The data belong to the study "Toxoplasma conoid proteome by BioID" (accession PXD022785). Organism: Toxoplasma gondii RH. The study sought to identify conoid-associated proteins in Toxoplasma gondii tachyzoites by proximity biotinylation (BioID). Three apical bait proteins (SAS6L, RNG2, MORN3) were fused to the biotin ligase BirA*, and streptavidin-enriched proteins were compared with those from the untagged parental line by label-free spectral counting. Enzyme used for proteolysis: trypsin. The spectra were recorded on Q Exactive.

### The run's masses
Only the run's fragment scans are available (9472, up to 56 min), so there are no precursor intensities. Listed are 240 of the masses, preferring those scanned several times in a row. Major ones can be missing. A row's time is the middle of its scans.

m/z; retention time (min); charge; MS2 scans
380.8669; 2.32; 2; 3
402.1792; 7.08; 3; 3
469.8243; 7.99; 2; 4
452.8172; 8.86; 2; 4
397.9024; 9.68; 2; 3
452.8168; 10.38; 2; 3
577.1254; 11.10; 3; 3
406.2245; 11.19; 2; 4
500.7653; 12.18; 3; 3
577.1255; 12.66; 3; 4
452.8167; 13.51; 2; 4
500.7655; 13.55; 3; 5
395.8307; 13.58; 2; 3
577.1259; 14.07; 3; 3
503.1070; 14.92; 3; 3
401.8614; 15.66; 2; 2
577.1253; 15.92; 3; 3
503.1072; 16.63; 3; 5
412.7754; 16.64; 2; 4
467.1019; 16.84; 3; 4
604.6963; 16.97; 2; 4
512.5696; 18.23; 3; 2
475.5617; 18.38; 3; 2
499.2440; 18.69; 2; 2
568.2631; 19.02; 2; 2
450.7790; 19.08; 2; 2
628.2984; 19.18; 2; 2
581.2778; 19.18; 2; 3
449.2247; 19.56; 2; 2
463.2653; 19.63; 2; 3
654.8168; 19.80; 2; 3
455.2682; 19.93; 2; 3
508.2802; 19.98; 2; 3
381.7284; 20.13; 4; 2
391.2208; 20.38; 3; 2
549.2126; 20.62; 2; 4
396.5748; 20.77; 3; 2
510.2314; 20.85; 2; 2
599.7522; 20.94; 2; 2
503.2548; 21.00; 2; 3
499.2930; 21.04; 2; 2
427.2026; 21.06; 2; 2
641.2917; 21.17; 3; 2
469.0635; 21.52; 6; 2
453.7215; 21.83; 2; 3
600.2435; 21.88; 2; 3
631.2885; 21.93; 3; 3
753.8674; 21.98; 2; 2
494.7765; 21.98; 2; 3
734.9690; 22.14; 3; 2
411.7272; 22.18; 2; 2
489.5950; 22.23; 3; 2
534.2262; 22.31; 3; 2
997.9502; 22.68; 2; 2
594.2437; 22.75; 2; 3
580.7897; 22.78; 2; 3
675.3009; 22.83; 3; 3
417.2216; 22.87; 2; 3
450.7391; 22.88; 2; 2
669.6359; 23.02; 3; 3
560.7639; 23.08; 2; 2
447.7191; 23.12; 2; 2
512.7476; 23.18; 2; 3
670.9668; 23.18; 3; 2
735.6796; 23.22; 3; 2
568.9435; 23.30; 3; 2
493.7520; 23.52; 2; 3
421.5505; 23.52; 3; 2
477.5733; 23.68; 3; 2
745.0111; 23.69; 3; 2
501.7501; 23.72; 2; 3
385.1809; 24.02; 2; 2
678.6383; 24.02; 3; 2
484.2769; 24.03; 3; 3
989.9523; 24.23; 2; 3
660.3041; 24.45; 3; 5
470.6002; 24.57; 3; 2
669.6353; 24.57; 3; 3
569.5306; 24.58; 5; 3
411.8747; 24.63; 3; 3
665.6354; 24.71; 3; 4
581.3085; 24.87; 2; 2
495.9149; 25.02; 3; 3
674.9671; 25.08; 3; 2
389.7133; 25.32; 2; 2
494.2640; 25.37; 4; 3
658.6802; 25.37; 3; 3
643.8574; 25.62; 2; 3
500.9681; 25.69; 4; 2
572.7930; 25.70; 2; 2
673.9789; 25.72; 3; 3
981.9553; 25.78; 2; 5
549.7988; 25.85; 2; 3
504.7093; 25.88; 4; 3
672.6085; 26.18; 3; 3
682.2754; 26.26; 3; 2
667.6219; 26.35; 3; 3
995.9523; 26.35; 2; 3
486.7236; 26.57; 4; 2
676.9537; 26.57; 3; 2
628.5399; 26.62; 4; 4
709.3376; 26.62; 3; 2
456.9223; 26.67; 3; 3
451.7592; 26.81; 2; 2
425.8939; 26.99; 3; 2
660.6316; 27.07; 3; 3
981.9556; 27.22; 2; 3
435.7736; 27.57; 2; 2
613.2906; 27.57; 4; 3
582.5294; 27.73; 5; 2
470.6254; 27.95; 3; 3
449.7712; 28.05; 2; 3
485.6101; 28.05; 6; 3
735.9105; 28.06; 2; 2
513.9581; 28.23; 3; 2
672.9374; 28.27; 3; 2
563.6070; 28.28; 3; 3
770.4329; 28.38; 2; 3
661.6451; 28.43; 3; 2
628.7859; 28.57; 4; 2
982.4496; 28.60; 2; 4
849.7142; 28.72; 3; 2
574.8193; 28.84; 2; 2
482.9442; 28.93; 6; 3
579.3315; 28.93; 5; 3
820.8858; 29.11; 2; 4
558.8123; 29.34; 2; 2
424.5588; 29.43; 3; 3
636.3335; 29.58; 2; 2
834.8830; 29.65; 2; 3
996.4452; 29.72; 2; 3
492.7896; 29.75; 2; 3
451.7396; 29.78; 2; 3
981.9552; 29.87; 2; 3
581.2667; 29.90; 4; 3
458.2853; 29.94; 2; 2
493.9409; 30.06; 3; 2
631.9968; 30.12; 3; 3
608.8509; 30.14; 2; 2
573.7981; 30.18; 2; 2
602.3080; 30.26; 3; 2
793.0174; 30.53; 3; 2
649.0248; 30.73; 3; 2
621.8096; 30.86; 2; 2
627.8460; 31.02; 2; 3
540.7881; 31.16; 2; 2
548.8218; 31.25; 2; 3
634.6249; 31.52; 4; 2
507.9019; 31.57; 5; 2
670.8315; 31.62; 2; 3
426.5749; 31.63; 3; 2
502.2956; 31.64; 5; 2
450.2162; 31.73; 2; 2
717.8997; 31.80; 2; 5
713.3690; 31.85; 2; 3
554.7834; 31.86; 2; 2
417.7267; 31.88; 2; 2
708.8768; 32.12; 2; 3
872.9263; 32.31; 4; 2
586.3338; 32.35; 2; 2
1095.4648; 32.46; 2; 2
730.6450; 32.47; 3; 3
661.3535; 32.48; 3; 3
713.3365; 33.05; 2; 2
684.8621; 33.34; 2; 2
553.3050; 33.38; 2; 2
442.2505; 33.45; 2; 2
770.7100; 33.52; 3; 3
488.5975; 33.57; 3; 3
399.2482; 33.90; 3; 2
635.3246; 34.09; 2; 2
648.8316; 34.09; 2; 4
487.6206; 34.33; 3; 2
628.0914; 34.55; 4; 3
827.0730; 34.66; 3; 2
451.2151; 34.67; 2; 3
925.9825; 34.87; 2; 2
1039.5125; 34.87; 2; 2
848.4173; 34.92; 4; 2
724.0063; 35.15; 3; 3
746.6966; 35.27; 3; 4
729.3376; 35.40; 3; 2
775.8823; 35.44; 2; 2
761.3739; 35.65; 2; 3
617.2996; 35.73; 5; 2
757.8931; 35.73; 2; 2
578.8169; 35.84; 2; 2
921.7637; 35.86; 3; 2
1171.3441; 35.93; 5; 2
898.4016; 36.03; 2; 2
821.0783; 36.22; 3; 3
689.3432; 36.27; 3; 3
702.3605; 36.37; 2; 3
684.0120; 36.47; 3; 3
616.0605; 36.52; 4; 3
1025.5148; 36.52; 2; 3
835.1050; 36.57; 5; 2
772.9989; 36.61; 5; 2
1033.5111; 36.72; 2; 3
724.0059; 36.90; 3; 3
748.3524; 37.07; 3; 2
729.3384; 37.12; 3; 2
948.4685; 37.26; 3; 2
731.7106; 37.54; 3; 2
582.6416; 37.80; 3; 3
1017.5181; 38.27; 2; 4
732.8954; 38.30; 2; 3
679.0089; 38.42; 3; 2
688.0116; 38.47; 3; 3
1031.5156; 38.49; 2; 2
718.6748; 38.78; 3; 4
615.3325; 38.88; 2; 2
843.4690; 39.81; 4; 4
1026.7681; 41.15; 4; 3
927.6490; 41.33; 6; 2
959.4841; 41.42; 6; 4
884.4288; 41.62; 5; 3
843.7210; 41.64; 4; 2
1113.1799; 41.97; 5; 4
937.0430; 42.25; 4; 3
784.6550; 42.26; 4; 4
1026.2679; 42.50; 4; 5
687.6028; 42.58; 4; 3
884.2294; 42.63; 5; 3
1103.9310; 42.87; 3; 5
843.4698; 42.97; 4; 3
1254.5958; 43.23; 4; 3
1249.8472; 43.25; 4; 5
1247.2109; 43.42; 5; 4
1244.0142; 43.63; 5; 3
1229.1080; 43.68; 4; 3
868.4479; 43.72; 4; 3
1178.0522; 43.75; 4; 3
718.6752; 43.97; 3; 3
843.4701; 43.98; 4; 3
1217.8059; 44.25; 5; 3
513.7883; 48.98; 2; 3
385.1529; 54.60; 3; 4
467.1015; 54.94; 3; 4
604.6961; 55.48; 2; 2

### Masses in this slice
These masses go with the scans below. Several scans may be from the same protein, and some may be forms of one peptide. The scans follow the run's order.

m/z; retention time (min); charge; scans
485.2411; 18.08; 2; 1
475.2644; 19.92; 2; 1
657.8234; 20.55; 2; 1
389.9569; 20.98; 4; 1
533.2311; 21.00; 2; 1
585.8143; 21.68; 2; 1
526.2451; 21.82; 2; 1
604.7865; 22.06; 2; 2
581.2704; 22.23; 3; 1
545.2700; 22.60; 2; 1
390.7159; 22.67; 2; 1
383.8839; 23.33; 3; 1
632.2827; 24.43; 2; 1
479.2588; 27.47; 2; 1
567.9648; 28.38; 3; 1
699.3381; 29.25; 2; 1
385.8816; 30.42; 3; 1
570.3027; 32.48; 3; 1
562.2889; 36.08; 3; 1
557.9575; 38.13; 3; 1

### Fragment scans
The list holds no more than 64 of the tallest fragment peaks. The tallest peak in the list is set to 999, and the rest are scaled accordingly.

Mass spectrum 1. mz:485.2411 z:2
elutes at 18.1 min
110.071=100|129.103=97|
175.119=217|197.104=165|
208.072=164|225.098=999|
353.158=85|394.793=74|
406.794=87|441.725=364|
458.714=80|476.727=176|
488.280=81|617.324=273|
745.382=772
Fragment annotation:
  110.07 immonium H
  175.12 y1
  197.10 a2
  225.10 b2
  353.16 b3
  441.73 y7(2+)
  476.73 p-NH3(2+)
  488.28 y4
  617.32 y5
  745.38 y6
Proposed peptides: {"SHQEALER": "near certain, 99%"}

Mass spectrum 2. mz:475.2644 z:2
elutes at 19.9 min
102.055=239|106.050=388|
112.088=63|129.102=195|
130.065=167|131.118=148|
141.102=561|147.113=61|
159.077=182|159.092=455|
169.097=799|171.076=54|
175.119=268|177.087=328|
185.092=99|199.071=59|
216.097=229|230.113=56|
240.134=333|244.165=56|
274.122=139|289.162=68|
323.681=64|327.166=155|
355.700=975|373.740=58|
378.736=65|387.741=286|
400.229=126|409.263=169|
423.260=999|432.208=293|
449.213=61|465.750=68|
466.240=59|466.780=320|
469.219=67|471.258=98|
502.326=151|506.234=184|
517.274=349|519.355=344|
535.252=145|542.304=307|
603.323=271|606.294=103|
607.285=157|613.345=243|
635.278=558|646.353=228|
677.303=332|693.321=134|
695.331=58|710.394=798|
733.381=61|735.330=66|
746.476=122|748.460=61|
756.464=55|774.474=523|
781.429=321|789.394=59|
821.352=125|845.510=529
Fragment annotation:
  112.09 immonium R-NH3
  141.10 a2
  169.10 b2
  175.12 y1
  240.13 b3
  355.70 y7(2+)
  400.23 y3
  542.30 y5
  613.35 y6
  710.39 y7
  781.43 y8
Proposed peptides: {"APAPAAAPQR": "near certain, 99%"}

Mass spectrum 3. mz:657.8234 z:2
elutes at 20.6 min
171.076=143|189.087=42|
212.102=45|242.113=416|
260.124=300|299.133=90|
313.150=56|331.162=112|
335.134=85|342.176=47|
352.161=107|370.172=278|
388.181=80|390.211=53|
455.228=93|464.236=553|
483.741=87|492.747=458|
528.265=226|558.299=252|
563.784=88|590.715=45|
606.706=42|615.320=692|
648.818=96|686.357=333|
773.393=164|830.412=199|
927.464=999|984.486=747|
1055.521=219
Fragment annotation:
  171.08 b2-H2O
  189.09 b2
  212.10 internal GPG
  242.11 b3-H2O
  260.12 b3
  299.13 internal GPGS
  313.15 b4-H2O
  331.16 b4
  370.17 b5-H2O
  388.18 b5
  390.21 y4
  455.23 y11-H2O(2+)
  464.24 y11(2+)
  483.74 y12-H2O(2+)
  492.75 y12(2+)
  528.27 y13(2+)
  558.30 y6
  563.78 y14(2+)
  615.32 y7
  648.82 p-H2O(2+)
  686.36 y8
  773.39 y9
  830.41 y10
  927.46 y11
  984.49 y12
  1055.52 y13
Proposed peptides: {"TSAAGPGSAGPAGTGR": "near certain, 99%"}

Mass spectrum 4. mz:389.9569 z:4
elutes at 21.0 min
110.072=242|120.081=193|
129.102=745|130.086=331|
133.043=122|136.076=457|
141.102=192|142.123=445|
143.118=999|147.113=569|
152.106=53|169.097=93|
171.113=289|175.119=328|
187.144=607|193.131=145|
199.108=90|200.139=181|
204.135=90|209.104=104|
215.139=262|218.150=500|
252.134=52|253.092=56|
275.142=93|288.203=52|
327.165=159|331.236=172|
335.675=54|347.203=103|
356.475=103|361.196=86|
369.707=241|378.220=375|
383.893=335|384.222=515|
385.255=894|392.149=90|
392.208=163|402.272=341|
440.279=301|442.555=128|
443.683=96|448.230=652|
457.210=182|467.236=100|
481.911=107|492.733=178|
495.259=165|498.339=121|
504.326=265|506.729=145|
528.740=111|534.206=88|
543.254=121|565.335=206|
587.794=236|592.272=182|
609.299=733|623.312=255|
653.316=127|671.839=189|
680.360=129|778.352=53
Fragment annotation:
  110.07 immonium H
  129.10 y1-H2O
  130.09 y1-NH3
  136.08 immonium Y
  147.11 y1
  187.14 a2
  200.14 y2-H2O
  215.14 b2
  218.15 y2
  331.24 y3
  402.27 y4
  448.23 y12(3+)
  481.91 y13(3+)
  565.34 y5
  587.79 y10(2+)
  623.31 y11(2+)
  671.84 y12(2+)
  680.36 y6
Proposed peptides: {"ITPAHDKNDYAIAK": "near certain, 99%"}

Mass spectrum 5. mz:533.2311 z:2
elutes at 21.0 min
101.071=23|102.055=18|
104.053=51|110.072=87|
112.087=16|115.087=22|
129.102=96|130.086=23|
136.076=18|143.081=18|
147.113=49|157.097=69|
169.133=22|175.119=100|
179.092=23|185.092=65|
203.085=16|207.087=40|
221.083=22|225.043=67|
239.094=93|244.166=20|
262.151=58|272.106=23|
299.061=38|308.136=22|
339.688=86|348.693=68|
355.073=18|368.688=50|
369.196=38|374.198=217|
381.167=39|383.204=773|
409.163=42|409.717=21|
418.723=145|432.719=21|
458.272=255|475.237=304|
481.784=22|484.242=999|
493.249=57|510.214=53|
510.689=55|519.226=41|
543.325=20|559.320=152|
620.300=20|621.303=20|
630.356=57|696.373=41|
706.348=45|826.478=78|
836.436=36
Fragment annotation: no ion series assigned
Proposed peptides: no reliable match

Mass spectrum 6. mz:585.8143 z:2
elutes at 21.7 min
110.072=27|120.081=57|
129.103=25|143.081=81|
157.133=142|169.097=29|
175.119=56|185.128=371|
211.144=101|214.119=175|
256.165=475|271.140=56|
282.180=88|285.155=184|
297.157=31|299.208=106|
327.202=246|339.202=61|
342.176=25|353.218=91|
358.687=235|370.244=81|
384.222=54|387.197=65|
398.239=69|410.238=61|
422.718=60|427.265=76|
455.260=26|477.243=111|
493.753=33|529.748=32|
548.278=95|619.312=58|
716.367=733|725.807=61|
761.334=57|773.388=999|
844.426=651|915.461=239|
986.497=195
Fragment annotation:
  143.08 internal AA
  157.13 a2
  169.10 internal PA
  175.12 y1
  185.13 b2
  214.12 internal AAA
  256.17 b3
  271.14 internal AAAG
  285.16 internal AAAA
  297.16 internal AAGP
  299.21 a4
  327.20 b4
  358.69 y8(2+)
  370.24 a5
  387.20 y9(2+)
  398.24 b5
  422.72 y10(2+)
  427.27 a6
  455.26 b6
  477.24 y5
  493.75 y12(2+)
  548.28 y6
  619.31 y7
  716.37 y8
  773.39 y9
  844.43 y10
  915.46 y11
  986.50 y12
Proposed peptides: {"LAAAAGPAASSGAR": "near certain, 99%"}

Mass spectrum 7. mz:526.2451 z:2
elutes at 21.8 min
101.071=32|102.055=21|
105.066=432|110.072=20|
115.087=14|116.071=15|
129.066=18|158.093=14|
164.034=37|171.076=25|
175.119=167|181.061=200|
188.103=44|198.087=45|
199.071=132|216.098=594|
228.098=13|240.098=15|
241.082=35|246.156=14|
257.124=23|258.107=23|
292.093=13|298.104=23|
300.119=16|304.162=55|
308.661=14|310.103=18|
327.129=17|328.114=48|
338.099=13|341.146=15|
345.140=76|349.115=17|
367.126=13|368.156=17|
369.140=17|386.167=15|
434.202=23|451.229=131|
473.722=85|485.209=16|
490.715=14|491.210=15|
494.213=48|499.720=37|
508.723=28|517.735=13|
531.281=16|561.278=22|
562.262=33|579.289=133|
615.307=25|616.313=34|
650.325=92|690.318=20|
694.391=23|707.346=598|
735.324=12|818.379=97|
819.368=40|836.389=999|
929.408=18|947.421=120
Fragment annotation:
  101.07 immonium Q
  102.06 immonium E
  129.07 internal GA
  158.09 y1-NH3
  175.12 y1
  188.10 a2
  198.09 b2-H2O
  199.07 b2-NH3
  216.10 b2
  240.10 internal QE-H2O
  257.12 internal GAQ
  258.11 internal QE
  304.16 y2
  327.13 b3-H2O
  328.11 b3-NH3
  345.14 b3
  386.17 internal QEGA
  434.20 y3-NH3
  451.23 y3
  473.72 y8-H2O(2+)
  517.74 p-NH3(2+)
  561.28 y4-H2O
  562.26 y4-NH3
  579.29 y4
  650.33 y5
  690.32 y6-NH3
  707.35 y6
  818.38 y7-H2O
  819.37 y7-NH3
  836.39 y7
  947.42 y8-NH3
Proposed peptides: {"SQEGAQFER": "near certain, 99%"}

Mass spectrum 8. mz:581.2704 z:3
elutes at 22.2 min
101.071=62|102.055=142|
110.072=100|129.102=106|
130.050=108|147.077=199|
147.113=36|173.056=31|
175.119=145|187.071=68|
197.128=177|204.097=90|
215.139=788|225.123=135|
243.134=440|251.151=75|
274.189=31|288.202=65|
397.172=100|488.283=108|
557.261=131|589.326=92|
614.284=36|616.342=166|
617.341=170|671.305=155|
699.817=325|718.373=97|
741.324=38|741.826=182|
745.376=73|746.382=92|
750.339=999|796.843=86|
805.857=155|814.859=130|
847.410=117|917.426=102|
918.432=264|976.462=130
Fragment annotation:
  102.06 immonium E
  110.07 immonium H
  175.12 y1
  215.14 a2
  225.12 b2-H2O
  243.13 b2
  274.19 y2
  557.26 y9(2+)
  589.33 y5
  614.28 y10(2+)
  671.31 y12(2+)
  699.82 y13(2+)
  718.37 y6
  741.83 y14-NH3(2+)
  750.34 y14(2+)
  805.86 y15-H2O(2+)
  814.86 y15(2+)
  847.41 y7
  976.46 y8
Proposed peptides: {"LETGGGNHEEESEVVR": "near certain, 99%"}

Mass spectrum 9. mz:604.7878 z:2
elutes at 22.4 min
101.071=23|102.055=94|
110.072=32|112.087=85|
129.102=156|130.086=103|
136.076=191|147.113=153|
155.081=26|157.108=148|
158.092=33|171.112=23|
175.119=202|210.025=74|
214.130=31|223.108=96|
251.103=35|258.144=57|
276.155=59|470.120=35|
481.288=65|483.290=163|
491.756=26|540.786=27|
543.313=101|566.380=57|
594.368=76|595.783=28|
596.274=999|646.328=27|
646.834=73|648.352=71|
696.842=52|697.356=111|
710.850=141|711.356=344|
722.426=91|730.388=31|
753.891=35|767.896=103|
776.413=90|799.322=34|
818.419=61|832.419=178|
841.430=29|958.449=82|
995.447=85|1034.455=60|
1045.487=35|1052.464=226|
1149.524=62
Fragment annotation: no ion series assigned
Proposed peptides: unidentified

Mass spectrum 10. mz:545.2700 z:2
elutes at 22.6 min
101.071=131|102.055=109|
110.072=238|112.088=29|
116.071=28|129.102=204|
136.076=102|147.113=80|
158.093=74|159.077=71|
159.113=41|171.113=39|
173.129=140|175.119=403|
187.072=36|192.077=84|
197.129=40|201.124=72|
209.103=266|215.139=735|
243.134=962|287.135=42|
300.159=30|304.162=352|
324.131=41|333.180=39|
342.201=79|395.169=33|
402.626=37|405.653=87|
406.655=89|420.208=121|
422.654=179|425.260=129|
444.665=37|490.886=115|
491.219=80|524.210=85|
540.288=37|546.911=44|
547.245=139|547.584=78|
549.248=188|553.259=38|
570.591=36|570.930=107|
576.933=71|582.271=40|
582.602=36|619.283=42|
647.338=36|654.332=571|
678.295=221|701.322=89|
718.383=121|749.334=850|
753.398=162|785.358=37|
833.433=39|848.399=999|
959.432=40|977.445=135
Fragment annotation: no ion series assigned
Proposed peptides: not identified

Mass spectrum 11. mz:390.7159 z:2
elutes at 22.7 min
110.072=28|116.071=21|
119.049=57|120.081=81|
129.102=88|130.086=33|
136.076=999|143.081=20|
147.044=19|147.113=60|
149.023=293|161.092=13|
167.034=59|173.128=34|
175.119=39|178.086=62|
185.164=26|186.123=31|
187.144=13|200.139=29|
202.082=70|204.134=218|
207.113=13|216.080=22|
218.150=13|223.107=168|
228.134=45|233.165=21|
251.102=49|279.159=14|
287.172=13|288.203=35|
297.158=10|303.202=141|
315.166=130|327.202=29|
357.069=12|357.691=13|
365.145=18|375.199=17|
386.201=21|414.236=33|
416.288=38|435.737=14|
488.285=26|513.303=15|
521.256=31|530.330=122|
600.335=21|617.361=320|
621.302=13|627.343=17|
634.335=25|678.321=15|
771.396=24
Fragment annotation:
  129.10 y1-H2O
  130.09 y1-NH3
  136.08 immonium Y
  147.11 y1
  186.12 y2-H2O
  200.14 internal NL-CO
  202.08 internal SN
  204.13 y2
  223.11 a2
  228.13 internal NL
  251.10 b2
  297.16 internal SNL-H2O
  303.20 y3
  315.17 internal SNL
  327.20 internal NLV
  365.15 b3
  414.24 internal SNLV
  416.29 y4
  513.30 y5-NH3
  530.33 y5
  600.34 y6-NH3
  617.36 y6
Proposed peptides: {"YSNLVGK": "near certain, 99%"}

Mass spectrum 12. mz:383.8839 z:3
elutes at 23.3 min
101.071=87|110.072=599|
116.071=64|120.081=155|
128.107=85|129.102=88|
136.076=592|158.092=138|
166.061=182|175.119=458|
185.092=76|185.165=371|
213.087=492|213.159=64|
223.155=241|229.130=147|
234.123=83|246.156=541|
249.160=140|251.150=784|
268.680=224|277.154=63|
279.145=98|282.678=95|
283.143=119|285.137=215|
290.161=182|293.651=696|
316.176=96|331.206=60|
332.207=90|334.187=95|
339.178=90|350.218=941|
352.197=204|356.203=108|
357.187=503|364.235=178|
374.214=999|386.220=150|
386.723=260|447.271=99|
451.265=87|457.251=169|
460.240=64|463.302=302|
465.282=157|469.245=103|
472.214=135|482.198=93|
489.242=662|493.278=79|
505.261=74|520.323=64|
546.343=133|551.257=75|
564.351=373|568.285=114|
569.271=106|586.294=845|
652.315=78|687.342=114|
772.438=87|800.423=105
Fragment annotation:
  101.07 immonium Q
  110.07 immonium H
  158.09 y1-NH3
  175.12 y1
  185.09 internal PD-CO
  185.17 a2
  213.09 internal PD
  213.16 b2
  223.16 internal IH-CO
  229.13 y2-NH3
  246.16 y2
  251.15 internal IH
  282.68 b5(2+)
  285.14 y5-NH3(2+)
  293.65 y5(2+)
  331.21 b6(2+)
  332.21 b3-H2O
  334.19 internal HIT-H2O
  350.22 b3
  352.20 internal HIT
  356.20 y3-H2O
  357.19 y3-NH3
  364.24 internal IHI
  374.21 y3
  460.24 y8-H2O(2+)
  463.30 b4
  465.28 internal IHIT
  469.25 y8(2+)
  472.21 y4-NH3
  489.24 y4
  546.34 b5-H2O
  564.35 b5
  568.29 y5-H2O
  569.27 y5-NH3
  586.29 y5
  687.34 y6
  800.42 y7
Proposed peptides: {"VIHITPDQAR": "near certain, 99%"}

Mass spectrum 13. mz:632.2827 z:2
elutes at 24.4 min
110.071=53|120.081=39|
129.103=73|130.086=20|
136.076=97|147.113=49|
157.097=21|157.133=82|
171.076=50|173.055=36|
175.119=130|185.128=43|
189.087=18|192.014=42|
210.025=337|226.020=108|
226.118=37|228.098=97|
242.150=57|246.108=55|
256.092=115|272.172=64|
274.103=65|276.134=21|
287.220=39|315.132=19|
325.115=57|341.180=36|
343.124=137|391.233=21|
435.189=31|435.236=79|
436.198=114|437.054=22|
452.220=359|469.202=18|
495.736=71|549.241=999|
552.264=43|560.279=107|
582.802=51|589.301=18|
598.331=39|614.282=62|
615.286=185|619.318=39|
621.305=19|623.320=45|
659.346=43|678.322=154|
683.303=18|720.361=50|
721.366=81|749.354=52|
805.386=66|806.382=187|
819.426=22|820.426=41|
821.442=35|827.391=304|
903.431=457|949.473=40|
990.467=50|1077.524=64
Fragment annotation:
  136.08 immonium Y
  173.06 b2
  175.12 y1
  226.12 internal PGA
  246.11 a3
  256.09 b3-H2O
  272.17 y2
  274.10 b3
  315.13 internal AGAD
  343.12 b4-H2O
  435.24 y3
  452.22 y9(2+)
  469.20 internal PGAGAD
  495.74 y10(2+)
  621.31 y5
  678.32 y6
  749.35 y7
  806.38 y8
  903.43 y9
  990.47 y10
Proposed peptides: {"DGTSPGAGADYPR": "near certain, 99%"}

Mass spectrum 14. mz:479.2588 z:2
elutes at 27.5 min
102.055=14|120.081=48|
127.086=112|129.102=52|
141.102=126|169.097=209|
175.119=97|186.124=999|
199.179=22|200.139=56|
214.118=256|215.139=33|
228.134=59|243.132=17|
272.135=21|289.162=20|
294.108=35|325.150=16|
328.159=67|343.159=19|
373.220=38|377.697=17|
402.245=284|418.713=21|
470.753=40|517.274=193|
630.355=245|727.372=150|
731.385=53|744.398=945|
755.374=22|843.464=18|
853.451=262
Fragment annotation:
  175.12 y1
  186.12 a2
  200.14 internal NL-CO
  214.12 b2
  228.13 internal NL
  272.14 y2-NH3
  289.16 y2
  328.16 b3
  343.16 internal NLD
  402.25 y3
  517.27 y4
  630.36 y5
  727.37 y6-NH3
  744.40 y6
  843.46 y7
Proposed peptides: {"NVNLDLNR": "near certain, 99%"}

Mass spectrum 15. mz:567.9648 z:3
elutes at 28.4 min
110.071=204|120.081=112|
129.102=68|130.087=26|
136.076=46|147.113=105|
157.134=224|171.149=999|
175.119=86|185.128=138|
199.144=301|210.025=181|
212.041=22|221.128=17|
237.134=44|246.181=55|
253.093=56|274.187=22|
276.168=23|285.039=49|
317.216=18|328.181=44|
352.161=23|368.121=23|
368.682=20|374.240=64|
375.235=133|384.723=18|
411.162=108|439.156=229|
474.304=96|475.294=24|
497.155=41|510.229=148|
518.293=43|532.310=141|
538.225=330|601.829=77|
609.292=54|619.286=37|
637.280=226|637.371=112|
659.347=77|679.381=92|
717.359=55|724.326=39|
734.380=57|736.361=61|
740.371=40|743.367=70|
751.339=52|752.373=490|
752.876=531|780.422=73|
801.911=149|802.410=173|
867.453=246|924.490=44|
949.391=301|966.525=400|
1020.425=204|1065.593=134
Fragment annotation:
  110.07 immonium H
  120.08 immonium F
  129.10 y1-H2O
  130.09 y1-NH3
  147.11 y1
  171.15 a2
  199.14 b2
  237.13 internal HV
  246.18 y2
  253.09 internal DH
  317.22 y3
  352.16 internal DHV
  368.12 internal DDH
  368.68 b7(2+)
  374.24 y4
  439.16 internal ADDH
  475.29 y5
  532.31 y6
  601.83 y12(2+)
  619.29 b6-H2O
  659.35 y13(2+)
  679.38 y7
  736.36 b7
  743.37 y15-H2O(2+)
  752.37 y15(2+)
  752.88 y15(2+) isotope
  780.42 y8
  801.91 y16(2+)
  802.41 y16(2+) isotope
  867.45 y9
  966.53 y10
  1065.59 y11
Proposed peptides: {"VVADDHVVSTFGTGAVK": "near certain, 99%"}

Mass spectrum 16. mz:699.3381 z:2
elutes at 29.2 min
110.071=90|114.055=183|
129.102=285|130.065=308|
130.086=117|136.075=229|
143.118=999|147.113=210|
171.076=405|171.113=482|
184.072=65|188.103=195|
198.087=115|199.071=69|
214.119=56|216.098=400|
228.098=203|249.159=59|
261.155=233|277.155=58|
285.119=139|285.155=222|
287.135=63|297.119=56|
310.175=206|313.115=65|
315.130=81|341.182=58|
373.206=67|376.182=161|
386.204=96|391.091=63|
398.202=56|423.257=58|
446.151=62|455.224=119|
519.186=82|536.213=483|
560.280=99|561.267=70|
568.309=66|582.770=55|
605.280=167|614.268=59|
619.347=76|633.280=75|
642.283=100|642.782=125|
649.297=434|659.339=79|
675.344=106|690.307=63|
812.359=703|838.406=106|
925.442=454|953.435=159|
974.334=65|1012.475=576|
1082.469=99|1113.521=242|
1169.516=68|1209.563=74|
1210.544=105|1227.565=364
Fragment annotation:
  129.10 y1-H2O
  130.09 y1-NH3
  136.08 immonium Y
  143.12 a2
  147.11 y1
  171.11 b2
  188.10 internal NT-CO
  198.09 internal NT-H2O
  214.12 internal VN
  216.10 internal NT
  249.16 internal LY-CO
  261.16 y2
  277.16 internal LY
  285.16 b3
  376.18 y3
  386.20 b4
  455.22 b5-H2O
  519.19 y4-NH3
  536.21 y4
  568.31 b6-H2O
  605.28 y10-H2O(2+)
  649.30 y5
  812.36 y6
  925.44 y7
  1012.48 y8
  1113.52 y9
  1209.56 y10-H2O
  1210.54 y10-NH3
  1227.57 y10
Proposed peptides: {"AVNTSLYLC(cam)DNK": "near certain, 99%"}

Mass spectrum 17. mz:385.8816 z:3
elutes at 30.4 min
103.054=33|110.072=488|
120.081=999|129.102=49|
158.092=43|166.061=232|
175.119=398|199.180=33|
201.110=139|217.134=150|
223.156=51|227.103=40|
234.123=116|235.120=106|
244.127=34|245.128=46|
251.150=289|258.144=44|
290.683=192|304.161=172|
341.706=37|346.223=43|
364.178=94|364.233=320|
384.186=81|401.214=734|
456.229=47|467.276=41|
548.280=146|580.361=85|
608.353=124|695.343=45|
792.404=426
Fragment annotation:
  110.07 immonium H
  120.08 immonium F
  158.09 y1-NH3
  175.12 y1
  199.18 a2
  201.11 y3(2+)
  217.13 internal PF-CO
  223.16 internal IH-CO
  227.10 internal PE
  235.12 internal HP
  245.13 internal PF
  251.15 internal IH
  304.16 y2
  346.22 b3-H2O
  364.23 b3
  384.19 y3-NH3
  401.21 y3
  456.23 y7-H2O(2+)
  548.28 y4
  580.36 a5
  608.35 b5
  695.34 y5
  792.40 y6
Proposed peptides: {"LIHPFFPER": "very likely, 95%"}

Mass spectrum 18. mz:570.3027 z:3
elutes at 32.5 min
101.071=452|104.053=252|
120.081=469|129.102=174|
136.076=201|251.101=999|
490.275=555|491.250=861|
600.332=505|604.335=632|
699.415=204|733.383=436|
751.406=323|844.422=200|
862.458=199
Fragment annotation:
  101.07 immonium Q
  104.05 immonium M
  120.08 immonium F
  129.10 y1-H2O
  491.25 y4
  604.34 y5
  699.42 b7
  751.41 y6
Proposed peptides: {"KVAETAVQMFITQDK": "very likely, 90%"}

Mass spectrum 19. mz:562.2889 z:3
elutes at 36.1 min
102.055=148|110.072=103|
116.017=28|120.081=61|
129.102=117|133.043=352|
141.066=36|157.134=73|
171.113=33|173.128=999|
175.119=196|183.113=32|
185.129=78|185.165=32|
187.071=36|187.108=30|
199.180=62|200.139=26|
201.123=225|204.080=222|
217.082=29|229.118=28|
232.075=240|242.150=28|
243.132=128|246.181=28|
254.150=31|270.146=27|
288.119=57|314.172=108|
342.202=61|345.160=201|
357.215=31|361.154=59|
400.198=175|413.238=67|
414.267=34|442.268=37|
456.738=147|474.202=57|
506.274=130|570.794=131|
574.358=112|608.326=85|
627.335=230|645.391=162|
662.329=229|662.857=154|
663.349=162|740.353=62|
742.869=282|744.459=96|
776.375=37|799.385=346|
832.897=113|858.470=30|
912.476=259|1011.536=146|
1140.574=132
Fragment annotation:
  102.06 immonium E
  110.07 immonium H
  133.04 immonium C(cam)
  157.13 internal AL-CO
  173.13 a2
  175.12 y1
  183.11 b2-H2O
  185.13 internal AL
  201.12 b2
  204.08 internal C(cam)A-CO
  229.12 internal EV
  232.08 internal C(cam)A
  243.13 internal LE
  314.17 internal ALE
  342.20 internal LEV
  345.16 internal LC(cam)A
  361.15 b3
  400.20 y6(2+)
  413.24 internal ALEV
  456.74 y7(2+)
  474.20 internal C(cam)ALE
  506.27 y8(2+)
  570.79 y9(2+)
  627.34 y10(2+)
  662.33 y5
  662.86 y11(2+)
  742.87 y12(2+)
  799.39 y6
  912.48 y7
  1011.54 y8
  1140.57 y9
Proposed peptides: {"SLC(cam)ALEVLHVC(cam)LDR": "near certain, 99%"}

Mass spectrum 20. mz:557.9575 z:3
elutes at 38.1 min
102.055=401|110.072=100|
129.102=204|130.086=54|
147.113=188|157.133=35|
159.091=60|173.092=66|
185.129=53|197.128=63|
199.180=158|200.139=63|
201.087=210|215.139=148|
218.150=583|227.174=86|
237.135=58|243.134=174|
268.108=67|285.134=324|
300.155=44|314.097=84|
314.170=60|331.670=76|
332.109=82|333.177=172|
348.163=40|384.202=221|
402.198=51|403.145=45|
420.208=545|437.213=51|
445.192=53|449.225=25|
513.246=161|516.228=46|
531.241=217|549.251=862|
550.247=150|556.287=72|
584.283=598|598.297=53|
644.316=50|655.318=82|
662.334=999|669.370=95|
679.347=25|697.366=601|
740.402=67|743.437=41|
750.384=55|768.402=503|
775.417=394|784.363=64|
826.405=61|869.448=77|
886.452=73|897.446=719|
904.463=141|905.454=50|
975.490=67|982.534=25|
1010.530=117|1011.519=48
Fragment annotation:
  102.06 immonium E
  110.07 immonium H
  129.10 y1-H2O
  130.09 y1-NH3
  147.11 y1
  157.13 internal AL-CO
  173.09 internal EA-CO
  185.13 internal AL
  199.18 internal LL-CO
  200.14 y2-H2O
  201.09 internal EA
  215.14 internal EL-CO
  218.15 y2
  227.17 internal LL
  237.14 internal HV
  243.13 internal EL
  285.13 b2
  300.16 internal VEA
  314.10 internal ESD-H2O
  314.17 internal EAL
  331.67 y6(2+)
  332.11 internal ESD
  333.18 y3
  384.20 b3
  402.20 y4-H2O
  403.15 internal ESDA
  420.21 y4
  437.21 internal HVEA
  445.19 internal LESD
  449.23 b8(2+)
  513.25 b4
  531.24 y5-H2O
  549.25 y5
  556.29 a5
  584.28 b5
  662.33 y6
  669.37 a6
  697.37 b6
  768.40 b7
  775.42 y7
  869.45 a8
  886.45 y8-H2O
  897.45 b8
  904.46 y8
  975.49 y9
  982.53 a9
  1010.53 b9
Proposed peptides: {"FHVEALAELLESDAK": "near certain, 99%"}

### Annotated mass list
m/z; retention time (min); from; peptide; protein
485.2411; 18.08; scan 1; SHQEALER; valine--tRNA ligase (A0A0F7UQB9)
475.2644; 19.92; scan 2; APAPAAAPQR; Corepressor complex CRC230 (A0A0F7V117)
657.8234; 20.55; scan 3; TSAAGPGSAGPAGTGR; Corepressor complex CRC230 (A0A0F7V117)
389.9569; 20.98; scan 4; ITPAHDKNDYAIAK; valine--tRNA ligase (A0A0F7UQB9)
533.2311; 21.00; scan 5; unknown; -
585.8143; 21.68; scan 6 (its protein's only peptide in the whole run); LAAAAGPAASSGAR; RNA recognition motif domain-containing protein (B9PZ61) (rests on one peptide)
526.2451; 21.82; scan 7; SQEGAQFER; Eukaryotic peptide chain release factor subunit 1 (V4YYZ4)
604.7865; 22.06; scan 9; unknown; -
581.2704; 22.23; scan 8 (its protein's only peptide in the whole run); LETGGGNHEEESEVVR; Poly(A) binding protein, putative (V4ZJH2) (rests on one peptide)
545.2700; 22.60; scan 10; unknown; -
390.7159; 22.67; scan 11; YSNLVGK; valine--tRNA ligase (A0A0F7UQB9)
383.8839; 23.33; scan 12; VIHITPDQAR; Eukaryotic peptide chain release factor subunit 1 (V4YYZ4)
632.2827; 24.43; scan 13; DGTSPGAGADYPR; Corepressor complex CRC230 (A0A0F7V117)
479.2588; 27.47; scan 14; NVNLDLNR; valine--tRNA ligase (A0A0F7UQB9)
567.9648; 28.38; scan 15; VVADDHVVSTFGTGAVK; valine--tRNA ligase (A0A0F7UQB9)
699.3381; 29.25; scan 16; AVNTSLYLC(cam)DNK; Eukaryotic peptide chain release factor subunit 1 (V4YYZ4)
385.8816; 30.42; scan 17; LIHPFFPER; valine--tRNA ligase (A0A0F7UQB9)
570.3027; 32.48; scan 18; KVAETAVQMFITQDK; Eukaryotic peptide chain release factor subunit 1 (V4YYZ4)
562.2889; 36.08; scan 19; SLC(cam)ALEVLHVC(cam)LDR; valine--tRNA ligase (A0A0F7UQB9)
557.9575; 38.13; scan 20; FHVEALAELLESDAK; Eukaryotic peptide chain release factor subunit 1 (V4YYZ4)

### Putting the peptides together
- Scans 1, 4, 11, 14, 15, 17 and 19: 7 peptides of valine--tRNA ligase (BN1205_056570, A0A0F7UQB9). These scans cover residues 442-448, 450-458, 462-492, 640-647, 817-824 and 975-988 of its 1209 residues.
- Scans 2, 3 and 13: 3 peptides of Corepressor complex CRC230 (BN1205_106750, A0A0F7V117). These scans cover residues 375-384, 473-488 and 1377-1389 of its 1916 residues.
- Scans 7, 12, 16, 18 and 20: 5 peptides of Eukaryotic peptide chain release factor subunit 1 (TGVEG_304710, V4YYZ4). These scans cover residues 502-528, 587-601, 726-735 and 777-785 of its 814 residues.